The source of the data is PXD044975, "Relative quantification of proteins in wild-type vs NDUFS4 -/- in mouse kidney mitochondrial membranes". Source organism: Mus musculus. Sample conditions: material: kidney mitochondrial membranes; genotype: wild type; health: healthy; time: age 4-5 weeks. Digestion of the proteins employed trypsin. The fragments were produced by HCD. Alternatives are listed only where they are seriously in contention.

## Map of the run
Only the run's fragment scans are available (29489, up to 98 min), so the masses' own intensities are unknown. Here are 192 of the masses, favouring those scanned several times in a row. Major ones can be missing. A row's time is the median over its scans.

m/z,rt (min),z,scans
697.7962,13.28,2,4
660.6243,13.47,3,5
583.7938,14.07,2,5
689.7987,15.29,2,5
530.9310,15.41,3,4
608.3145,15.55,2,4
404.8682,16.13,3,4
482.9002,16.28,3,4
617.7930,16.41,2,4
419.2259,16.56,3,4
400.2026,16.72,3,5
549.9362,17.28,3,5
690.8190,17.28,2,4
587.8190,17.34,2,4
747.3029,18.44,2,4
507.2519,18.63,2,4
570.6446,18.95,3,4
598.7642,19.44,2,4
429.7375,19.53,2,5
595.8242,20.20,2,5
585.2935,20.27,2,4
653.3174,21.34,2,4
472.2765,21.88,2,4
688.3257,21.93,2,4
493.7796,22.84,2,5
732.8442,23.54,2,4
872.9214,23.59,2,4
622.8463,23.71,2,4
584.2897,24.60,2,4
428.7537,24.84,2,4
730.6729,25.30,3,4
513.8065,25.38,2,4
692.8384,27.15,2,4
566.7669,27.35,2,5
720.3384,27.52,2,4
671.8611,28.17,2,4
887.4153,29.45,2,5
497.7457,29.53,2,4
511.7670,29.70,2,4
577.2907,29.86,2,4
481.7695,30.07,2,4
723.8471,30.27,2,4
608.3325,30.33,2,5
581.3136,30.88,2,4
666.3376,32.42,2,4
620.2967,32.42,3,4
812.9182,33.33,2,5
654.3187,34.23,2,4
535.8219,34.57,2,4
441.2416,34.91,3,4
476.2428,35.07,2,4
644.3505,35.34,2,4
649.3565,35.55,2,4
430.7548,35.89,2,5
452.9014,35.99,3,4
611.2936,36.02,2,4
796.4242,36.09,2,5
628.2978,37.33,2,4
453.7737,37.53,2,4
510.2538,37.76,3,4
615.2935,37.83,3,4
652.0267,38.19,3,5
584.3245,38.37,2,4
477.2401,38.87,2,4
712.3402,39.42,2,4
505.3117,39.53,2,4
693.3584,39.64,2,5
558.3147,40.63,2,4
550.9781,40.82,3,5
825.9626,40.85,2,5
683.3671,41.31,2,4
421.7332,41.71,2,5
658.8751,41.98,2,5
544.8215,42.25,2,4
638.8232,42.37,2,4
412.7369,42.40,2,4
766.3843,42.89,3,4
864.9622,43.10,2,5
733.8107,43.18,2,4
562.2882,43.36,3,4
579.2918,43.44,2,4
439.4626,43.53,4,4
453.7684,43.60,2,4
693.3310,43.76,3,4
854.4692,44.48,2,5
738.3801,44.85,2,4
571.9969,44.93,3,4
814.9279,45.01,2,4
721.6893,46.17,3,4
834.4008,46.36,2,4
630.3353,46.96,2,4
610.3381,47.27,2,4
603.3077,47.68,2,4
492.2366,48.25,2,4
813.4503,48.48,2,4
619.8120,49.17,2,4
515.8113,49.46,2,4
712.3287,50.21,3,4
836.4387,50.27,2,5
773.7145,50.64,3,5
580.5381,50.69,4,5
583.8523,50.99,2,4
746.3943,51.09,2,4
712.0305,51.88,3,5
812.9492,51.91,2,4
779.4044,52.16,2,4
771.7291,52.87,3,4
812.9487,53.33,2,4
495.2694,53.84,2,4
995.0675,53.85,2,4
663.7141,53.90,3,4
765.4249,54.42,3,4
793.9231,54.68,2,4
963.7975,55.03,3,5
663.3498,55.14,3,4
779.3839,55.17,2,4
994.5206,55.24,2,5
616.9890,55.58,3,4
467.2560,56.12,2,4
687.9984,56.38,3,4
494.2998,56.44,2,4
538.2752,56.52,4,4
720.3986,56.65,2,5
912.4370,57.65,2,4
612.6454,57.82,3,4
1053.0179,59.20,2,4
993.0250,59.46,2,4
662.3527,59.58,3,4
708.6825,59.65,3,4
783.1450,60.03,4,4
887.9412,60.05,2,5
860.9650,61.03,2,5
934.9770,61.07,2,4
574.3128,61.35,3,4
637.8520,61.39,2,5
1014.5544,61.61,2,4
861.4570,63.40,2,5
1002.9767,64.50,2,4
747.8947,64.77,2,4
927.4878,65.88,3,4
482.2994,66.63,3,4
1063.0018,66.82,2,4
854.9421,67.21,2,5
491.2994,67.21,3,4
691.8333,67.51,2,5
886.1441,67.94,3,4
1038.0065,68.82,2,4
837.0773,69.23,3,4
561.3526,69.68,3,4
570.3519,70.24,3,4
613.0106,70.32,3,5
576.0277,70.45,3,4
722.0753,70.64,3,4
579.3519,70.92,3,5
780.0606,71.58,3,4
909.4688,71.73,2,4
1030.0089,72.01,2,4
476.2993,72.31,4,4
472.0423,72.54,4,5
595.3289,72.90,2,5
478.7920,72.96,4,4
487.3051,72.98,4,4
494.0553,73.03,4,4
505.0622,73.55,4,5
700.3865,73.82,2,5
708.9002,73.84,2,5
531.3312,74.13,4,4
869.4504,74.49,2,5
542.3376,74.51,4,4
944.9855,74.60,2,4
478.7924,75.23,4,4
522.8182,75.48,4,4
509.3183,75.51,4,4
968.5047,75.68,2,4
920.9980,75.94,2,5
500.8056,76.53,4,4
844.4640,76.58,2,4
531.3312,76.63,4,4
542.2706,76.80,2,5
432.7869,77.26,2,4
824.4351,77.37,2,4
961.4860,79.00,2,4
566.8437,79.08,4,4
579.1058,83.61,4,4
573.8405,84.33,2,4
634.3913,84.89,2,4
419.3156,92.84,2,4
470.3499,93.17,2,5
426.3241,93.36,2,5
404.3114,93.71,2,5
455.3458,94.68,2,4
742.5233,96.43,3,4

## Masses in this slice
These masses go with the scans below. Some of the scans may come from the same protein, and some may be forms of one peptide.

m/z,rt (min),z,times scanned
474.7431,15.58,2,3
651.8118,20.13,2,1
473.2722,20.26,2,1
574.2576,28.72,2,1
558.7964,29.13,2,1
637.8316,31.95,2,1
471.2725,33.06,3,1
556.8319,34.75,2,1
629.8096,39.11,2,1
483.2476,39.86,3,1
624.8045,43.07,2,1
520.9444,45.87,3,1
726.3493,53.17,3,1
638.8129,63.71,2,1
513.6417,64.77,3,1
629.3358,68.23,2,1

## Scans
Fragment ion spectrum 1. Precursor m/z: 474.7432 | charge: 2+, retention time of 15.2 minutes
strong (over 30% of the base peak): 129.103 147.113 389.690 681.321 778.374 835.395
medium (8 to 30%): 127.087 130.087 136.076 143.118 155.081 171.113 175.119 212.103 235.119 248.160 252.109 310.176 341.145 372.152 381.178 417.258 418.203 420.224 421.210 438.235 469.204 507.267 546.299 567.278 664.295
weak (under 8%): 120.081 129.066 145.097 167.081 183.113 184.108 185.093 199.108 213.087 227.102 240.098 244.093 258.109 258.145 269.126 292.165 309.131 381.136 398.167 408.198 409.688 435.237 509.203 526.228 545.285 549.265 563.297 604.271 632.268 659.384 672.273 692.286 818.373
Potential peptides:
1. LGPNEQYK, probability 99%
Labelled peaks:
  127.087 internal-GP-CO
  129.103 y1-H2O+
  130.087 y1-NH3+
  136.076 Imm-Y
  143.118 a2+
  147.113 y1+
  155.081 internal-GP
  171.113 b2+
  184.108 internal-PN-CO
  212.103 internal-PN
  240.098 internal-EQ-H2O
  244.093 internal-NE
  258.109 internal-EQ
  269.126 internal-GPN
  292.165 y2-H2O+
  310.176 y2+
  341.145 internal-PNE
  372.152 internal-NEQ
  381.178 y6-NH3++
  389.690 y6++
  398.167 internal-GPNE
  409.688 y7-NH3++
  418.203 y7++
  420.224 y3-H2O+
  421.210 y3-NH3+
  438.235 y3+
  469.204 internal-PNEQ
  549.265 y4-H2O+
  567.278 y4+
  632.268 internal-PNEQY
  664.295 y5-NH3+
  681.321 y5+
  778.374 y6+
  818.373 y7-NH3+
  835.395 y7+

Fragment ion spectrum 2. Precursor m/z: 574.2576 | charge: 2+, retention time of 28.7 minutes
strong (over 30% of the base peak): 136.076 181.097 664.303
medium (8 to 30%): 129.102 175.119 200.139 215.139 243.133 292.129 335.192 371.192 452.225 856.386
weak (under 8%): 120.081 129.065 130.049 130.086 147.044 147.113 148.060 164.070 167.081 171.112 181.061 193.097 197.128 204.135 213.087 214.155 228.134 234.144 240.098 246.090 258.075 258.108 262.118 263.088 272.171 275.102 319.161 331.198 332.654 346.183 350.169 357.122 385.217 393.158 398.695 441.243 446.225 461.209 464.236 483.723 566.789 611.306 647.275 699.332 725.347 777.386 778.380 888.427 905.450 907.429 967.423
Potential peptides:
1. YQMNFETSK, probability 99%
Labelled peaks:
  120.081 Imm-F
  129.102 y1-H2O+
  130.086 y1-NH3+
  136.076 Imm-Y
  147.113 y1+
  234.144 y2+
  246.090 internal-MN
  262.118 internal-NF
  275.102 b2-NH3+
  292.129 b2+
  335.192 y3+
  393.158 internal-MNF
  446.225 y4-H2O+
  464.236 y4+
  483.723 y8-H2O++
  611.306 y5+
  725.347 y6+
  856.386 y7+
  967.423 y8-NH3+

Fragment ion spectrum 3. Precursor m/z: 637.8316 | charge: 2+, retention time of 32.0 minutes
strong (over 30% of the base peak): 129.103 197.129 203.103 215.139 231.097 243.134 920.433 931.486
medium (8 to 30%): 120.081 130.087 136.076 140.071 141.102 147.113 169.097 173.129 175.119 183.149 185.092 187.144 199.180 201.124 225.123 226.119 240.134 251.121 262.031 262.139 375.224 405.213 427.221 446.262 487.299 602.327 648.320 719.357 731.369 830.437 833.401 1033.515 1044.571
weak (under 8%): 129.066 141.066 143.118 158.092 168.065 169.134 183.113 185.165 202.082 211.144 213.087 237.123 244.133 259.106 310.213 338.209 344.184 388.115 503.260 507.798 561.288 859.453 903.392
Potential peptides:
1. TEITVEDQLAR, probability 99%
Labelled peaks:
  158.092 y1-NH3+
  175.119 y1+
  203.103 a2+
  213.087 b2-H2O+
  231.097 b2+
  344.184 b3+
  427.221 b4-H2O+
  487.299 y4+
  602.327 y5+
  731.369 y6+
  830.437 y7+
  931.486 y8+
  1044.571 y9+

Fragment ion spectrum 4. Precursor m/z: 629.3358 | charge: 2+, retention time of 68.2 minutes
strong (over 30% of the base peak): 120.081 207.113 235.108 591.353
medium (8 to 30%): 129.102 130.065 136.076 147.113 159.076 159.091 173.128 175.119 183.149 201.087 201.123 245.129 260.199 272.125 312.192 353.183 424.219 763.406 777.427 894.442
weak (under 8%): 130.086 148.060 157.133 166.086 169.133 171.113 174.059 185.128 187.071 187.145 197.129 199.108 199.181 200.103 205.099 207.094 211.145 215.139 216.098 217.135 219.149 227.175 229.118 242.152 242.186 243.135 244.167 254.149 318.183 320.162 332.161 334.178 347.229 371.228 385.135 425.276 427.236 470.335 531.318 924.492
Potential peptides:
1. SFVFWPFSLK, probability 99%
Labelled peaks:
  120.081 Imm-F
  129.102 y1-H2O+
  130.086 y1-NH3+
  147.113 y1+
  159.091 Imm-W
  173.128 internal-SL-CO
  201.123 internal-SL
  207.113 a2+
  217.135 internal-PF-CO
  235.108 b2+
  242.186 y2-H2O+
  245.129 internal-PF
  260.199 y2+
  332.161 internal-PFS
  334.178 b3+
  347.229 y3+
  591.353 y5+
  777.427 y6+
  924.492 y7+

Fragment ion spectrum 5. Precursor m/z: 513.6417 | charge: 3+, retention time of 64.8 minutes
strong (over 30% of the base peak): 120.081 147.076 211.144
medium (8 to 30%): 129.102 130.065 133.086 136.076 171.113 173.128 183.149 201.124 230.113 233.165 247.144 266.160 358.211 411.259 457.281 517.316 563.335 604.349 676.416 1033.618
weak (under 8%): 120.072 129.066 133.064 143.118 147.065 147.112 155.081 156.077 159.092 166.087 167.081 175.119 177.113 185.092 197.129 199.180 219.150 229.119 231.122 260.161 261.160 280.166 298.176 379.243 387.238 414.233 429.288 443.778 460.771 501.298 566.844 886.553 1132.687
Potential peptides:
1. KHPSLIPLFVFIGA, probability 99%
Labelled peaks:
  120.081 Imm-F
  129.066 y2-H2O+
  147.076 y2+
  260.161 y3+
  266.160 b2+
  280.166 internal-PSL-H2O
  298.176 internal-PSL
  358.211 internal-PLF
  387.238 b7++
  411.259 internal-PSLI
  443.778 b8++
  457.281 internal-PLFV
  517.316 b9++
  563.335 b5+
  566.844 b10++
  604.349 internal-PLFVF
  676.416 b6+
  886.553 b8+
  1033.618 b9+
  1132.687 b10+

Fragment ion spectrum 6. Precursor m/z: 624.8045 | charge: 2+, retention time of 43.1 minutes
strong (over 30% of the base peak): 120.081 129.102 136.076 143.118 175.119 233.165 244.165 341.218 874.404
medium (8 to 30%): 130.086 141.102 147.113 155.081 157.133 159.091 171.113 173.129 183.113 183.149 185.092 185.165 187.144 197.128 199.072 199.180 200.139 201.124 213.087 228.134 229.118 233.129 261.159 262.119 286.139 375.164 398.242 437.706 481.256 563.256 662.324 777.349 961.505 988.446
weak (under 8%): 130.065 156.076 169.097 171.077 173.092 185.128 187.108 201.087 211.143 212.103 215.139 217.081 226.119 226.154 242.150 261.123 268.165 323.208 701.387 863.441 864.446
Potential peptides:
1. LFNPDVSWDR, probability 99%
Labelled peaks:
  120.081 Imm-F
  159.091 Imm-W
  175.119 y1+
  233.165 a2+
  261.159 b2+
  437.706 y7++
  563.256 y4+
  662.324 y5+
  777.349 y6+
  874.404 y7+
  988.446 y8+

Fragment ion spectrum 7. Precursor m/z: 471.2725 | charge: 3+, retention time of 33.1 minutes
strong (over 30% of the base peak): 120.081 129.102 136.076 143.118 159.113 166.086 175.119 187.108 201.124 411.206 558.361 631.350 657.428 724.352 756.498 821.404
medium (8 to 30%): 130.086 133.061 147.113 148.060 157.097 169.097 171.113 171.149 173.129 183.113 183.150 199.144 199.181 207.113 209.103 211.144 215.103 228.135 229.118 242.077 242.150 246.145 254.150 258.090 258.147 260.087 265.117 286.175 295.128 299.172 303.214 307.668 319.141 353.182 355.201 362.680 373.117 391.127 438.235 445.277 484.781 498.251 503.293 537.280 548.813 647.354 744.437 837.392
Potential peptides:
1. QGIQQLLQAEKR, probability 85%
2. other, probability 15%
Labelled peaks:
  175.119 y1+
  299.172 b3+
  303.214 y2+
  307.668 y5-NH3++
  484.781 y8-NH3++
  503.293 y4+
  537.280 b5-H2O+
  548.813 y9-NH3++
  631.350 y5+
  744.437 y6+

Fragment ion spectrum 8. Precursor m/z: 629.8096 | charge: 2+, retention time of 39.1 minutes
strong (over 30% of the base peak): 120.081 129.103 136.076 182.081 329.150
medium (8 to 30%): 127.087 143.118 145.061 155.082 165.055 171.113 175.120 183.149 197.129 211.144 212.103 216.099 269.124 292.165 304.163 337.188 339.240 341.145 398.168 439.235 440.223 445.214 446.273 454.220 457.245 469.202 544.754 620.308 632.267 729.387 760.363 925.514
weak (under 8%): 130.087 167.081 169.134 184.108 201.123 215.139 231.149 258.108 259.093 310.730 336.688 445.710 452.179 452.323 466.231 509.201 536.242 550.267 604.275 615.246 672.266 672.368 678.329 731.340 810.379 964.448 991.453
Compared with scan 1, the neutral mass is about 310.13 Da heavier. The peaks in common include that scan's b2+. Moved by the same mass, divided by the ion's charge: that scan's y1+ to 457.245 (y3+ here), y2+ to 620.308 (y4+ here), y5+ to 991.453 (y7+ here), y6++ to 544.754 (y8++ here).
Potential peptides:
1. LGPNEQYKFY, probability 99%
Labelled peaks:
  120.081 Imm-F
  136.076 Imm-Y
  143.118 a2+
  171.113 b2+
  182.081 y1+
  269.124 internal-GPN
  329.150 y2+
  341.145 internal-PNE
  398.168 internal-GPNE
  439.235 y3-H2O+
  440.223 y3-NH3+
  457.245 y3+
  469.202 internal-PNEQ
  536.242 y8-NH3++
  544.754 y8++
  620.308 y4+
  632.267 internal-PNEQY
  731.340 y5-NH3+
  760.363 internal-PNEQYK
  991.453 y7+

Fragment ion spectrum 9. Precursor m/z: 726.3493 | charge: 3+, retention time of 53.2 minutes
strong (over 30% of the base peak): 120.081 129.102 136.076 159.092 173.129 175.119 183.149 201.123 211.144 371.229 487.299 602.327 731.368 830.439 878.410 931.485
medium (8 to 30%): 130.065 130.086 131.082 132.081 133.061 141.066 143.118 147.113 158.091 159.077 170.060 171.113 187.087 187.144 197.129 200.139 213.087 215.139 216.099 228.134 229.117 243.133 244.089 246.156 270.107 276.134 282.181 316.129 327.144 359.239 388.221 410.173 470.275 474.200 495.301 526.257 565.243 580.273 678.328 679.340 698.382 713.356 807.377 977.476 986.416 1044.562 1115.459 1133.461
Relative to scan 3, the neutral mass is about 902.38 Da heavier. Shared peaks include that scan's y1+, y4+, y5+, y6+, y7+, y8+ and y9+.
Potential peptides:
1. WN[Deamidated]TDNTLGTEITVEDQLAR, probability 55%
2. WNTDN[Deamidated]TLGTEITVEDQLAR, probability 35%
The doubt is over which residue is modified.
Labelled peaks for the leading candidate:
  158.091 y1-NH3+
  159.092 Imm-W
  175.119 y1+
  246.156 y2+
  359.239 y3+
  470.275 y4-NH3+
  487.299 y4+
  602.327 y5+
  713.356 y6-H2O+
  731.368 y6+
  830.439 y7+
  931.485 y8+
  986.416 b9-H2O+
  1044.562 y9+
  1115.459 b10-H2O+

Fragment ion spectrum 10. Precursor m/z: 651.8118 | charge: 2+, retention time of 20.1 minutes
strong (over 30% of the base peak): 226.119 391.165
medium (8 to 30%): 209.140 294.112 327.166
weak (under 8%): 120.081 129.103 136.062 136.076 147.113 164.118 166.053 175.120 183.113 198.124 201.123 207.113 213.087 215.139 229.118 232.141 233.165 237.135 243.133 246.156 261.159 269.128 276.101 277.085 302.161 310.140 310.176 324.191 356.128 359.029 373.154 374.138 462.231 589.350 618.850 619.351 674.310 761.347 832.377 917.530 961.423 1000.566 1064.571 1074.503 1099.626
Potential peptides:
1. EVIEASPDGTER, probability 90%
Labelled peaks:
  175.120 y1+
  201.123 a2+
  229.118 b2+
  324.191 b3-H2O+
  462.231 y4+
  674.310 y6+
  761.347 y7+
  832.377 y8+
  961.423 y9+
  1074.503 y10+

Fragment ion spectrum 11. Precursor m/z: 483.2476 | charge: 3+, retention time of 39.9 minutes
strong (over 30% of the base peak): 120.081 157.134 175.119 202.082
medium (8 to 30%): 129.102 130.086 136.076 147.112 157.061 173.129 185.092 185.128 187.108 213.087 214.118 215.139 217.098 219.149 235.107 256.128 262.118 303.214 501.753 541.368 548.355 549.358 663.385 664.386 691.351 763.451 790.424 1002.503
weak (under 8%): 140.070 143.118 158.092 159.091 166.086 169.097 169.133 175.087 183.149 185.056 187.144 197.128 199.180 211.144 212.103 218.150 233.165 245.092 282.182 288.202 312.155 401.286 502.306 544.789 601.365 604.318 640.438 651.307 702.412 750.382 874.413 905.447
Potential peptides:
1. ALFNPDVSWDRK, probability 99%
Labelled peaks:
  120.081 Imm-F
  129.102 y1-H2O+
  130.086 y1-NH3+
  147.112 y1+
  157.134 a2+
  159.091 Imm-W
  185.128 b2+
  303.214 y2+
  312.155 internal-PDV
  501.753 y8++
  604.318 y4+
  651.307 b11++
  691.351 y5+
  790.424 y6+
  905.447 y7+
  1002.503 y8+

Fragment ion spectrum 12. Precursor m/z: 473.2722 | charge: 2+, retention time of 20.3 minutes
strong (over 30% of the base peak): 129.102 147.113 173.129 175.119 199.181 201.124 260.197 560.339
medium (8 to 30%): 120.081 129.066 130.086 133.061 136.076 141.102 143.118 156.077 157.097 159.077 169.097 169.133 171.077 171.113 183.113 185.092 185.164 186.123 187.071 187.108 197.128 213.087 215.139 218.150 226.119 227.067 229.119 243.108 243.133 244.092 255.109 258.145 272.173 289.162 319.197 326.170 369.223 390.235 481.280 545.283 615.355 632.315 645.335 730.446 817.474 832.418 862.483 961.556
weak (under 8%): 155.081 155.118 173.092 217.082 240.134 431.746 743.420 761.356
Potential peptides:
1. GASGLGLATAK, probability 99%
Labelled peaks:
  129.066 b2+
  129.102 y1-H2O+
  130.086 y1-NH3+
  147.113 y1+
  201.124 y2-NH3+
  218.150 y2+
  240.134 internal-SGL-H2O
  255.109 b4-H2O+
  258.145 internal-SGL
  319.197 y3+
  390.235 y4+
  560.339 y6+
  730.446 y8+
  817.474 y9+

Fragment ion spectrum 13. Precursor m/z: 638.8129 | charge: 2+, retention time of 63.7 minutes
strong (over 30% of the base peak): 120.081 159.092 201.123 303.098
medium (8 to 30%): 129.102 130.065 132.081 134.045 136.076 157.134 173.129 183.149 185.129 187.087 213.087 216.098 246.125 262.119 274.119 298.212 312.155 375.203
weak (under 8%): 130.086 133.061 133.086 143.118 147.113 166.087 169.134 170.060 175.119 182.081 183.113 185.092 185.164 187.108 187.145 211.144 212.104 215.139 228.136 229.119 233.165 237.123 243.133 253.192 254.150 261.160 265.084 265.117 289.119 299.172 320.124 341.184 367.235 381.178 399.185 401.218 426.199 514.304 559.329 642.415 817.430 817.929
Potential peptides:
1. LALFNPDVSWD, probability 50%
2. other, probability 50%
Labelled peaks:
  120.081 Imm-F
  134.045 y1+
  157.134 a2+
  159.092 Imm-W
  185.129 b2+
  298.212 b3+
  312.155 internal-PDV
  320.124 y2+
  375.203 internal-LFN
  399.185 internal-PDVS
  426.199 internal-NPDV
  559.329 b5+

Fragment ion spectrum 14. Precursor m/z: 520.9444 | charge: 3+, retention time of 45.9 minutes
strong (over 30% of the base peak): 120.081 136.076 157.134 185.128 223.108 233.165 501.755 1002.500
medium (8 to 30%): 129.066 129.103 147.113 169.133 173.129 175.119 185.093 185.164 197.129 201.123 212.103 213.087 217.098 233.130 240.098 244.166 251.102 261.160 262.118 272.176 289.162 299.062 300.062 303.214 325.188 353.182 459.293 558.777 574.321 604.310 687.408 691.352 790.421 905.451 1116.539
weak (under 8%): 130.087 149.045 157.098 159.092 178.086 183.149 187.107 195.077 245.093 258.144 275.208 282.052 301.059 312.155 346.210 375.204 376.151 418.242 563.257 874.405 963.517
Relative to scan 11, this peptide measures about 113.09 Da heavier. Recurring here: scan 11's y1+, y2+, y5+, y6+, y7+, y8+ and y8++.
Potential peptides:
1. LALFNPDVSWDRK, probability 99%
Labelled peaks:
  120.081 Imm-F
  129.103 y1-H2O+
  130.087 y1-NH3+
  147.113 y1+
  157.134 a2+
  159.092 Imm-W
  185.093 internal-PD-CO
  185.128 b2+
  187.107 internal-VS
  212.103 internal-NP
  213.087 internal-PD
  233.165 internal-LF-CO
  261.160 internal-LF
  262.118 internal-FN
  303.214 y2+
  312.155 internal-PDV
  375.204 internal-LFN
  418.242 y3+
  501.755 y8++
  558.777 y9++
  691.352 y5+
  790.421 y6+
  905.451 y7+
  1002.500 y8+
  1116.539 y9+

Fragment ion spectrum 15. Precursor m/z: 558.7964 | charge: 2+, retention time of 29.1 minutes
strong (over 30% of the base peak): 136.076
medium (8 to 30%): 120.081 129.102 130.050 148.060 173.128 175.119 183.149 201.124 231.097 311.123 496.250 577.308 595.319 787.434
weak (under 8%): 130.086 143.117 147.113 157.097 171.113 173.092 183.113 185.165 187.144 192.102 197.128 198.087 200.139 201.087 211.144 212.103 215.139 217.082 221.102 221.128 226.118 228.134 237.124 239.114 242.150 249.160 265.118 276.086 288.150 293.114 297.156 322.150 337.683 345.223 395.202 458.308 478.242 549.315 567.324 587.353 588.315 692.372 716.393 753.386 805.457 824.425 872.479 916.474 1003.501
Potential peptides:
1. LSEAEELAVR, probability 99%
Labelled peaks:
  173.128 a2+
  175.119 y1+
  183.113 b2-H2O+
  201.124 b2+
  345.223 y3+
  458.308 y4+
  587.353 y5+
  716.393 y6+
  787.434 y7+
  916.474 y8+
  1003.501 y9+

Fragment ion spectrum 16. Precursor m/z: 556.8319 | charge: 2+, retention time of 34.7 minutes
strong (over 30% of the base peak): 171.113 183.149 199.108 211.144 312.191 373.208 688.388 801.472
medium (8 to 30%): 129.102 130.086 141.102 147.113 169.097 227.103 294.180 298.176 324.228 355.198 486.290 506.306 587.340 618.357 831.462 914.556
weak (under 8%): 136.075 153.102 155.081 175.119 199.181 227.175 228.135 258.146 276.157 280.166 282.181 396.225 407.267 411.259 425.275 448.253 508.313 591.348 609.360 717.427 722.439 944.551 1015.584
Potential peptides:
1. TPLLTTLPEK, probability 99%
Labelled peaks:
  129.102 y1-H2O+
  130.086 y1-NH3+
  147.113 y1+
  171.113 a2+
  183.149 internal-PL-CO
  199.108 b2+
  199.181 internal-LL-CO
  211.144 internal-PL
  227.103 internal-PE
  227.175 internal-LL
  258.146 y2-H2O+
  276.157 y2+
  294.180 b3-H2O+
  312.191 b3+
  324.228 internal-PLL
  355.198 y3-H2O+
  373.208 y3+
  407.267 b4-H2O+
  425.275 b4+
  486.290 y4+
  506.306 y9++
  508.313 b5-H2O+
  587.340 y5+
  609.360 b6-H2O+
  688.388 y6+
  722.439 b7-H2O+
  801.472 y7+
  914.556 y8+

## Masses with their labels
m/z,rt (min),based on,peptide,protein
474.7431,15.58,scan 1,LGPNEQYK,Ndufa4
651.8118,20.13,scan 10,EVIEASPDGTER,Lars2
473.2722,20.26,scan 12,GASGLGLATAK,a variant or close relative of Hsd17b10
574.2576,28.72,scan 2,YQMNFETSK,Vdac1
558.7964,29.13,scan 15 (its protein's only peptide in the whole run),LSEAEELAVR,Pex26 (rests on one peptide)
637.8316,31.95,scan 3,TEITVEDQLAR,Vdac1
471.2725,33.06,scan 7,QGIQQLLQAEKR,Atp6v1g1 (or a close relative)
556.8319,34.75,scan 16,TPLLTTLPEK,Hsd17b10
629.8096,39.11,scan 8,LGPNEQYKFY,Ndufa4
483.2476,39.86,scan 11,ALFNPDVSWDRK,Ndufa4
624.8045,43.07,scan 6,LFNPDVSWDR,Ndufa4
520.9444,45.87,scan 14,LALFNPDVSWDRK,Ndufa4
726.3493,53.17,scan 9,WN[Deamidated]TDNTLGTEITVEDQLAR (site uncertain),Vdac1
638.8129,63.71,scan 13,LALFNPDVSWD (uncertain),"Ndufa4, if the peptide is right"
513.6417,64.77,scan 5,KHPSLIPLFVFIGA,Ndufa4
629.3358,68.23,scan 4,SFVFWPFSLK,Slc33a1

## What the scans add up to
- Scans 1, 5, 6, 8, 11 and 14: 6 peptides of Cytochrome c oxidase subunit NDUFA4 (Ndufa4, Q62425). These scans cover residues 11-24, 36-48 and 57-66 of its 82 residues. Scan 13 may belong here too.
- Scans 2, 3 and 9: 3 peptides of Non-selective voltage-gated ion channel VDAC1 (Vdac1, Q60932). These scans cover residues 88-106 and 166-174 of its 296 residues.
- Scans 12 and 16: 2 peptides of 3-hydroxyacyl-CoA dehydrogenase type-2 (Hsd17b10, O08756) or of its close relatives.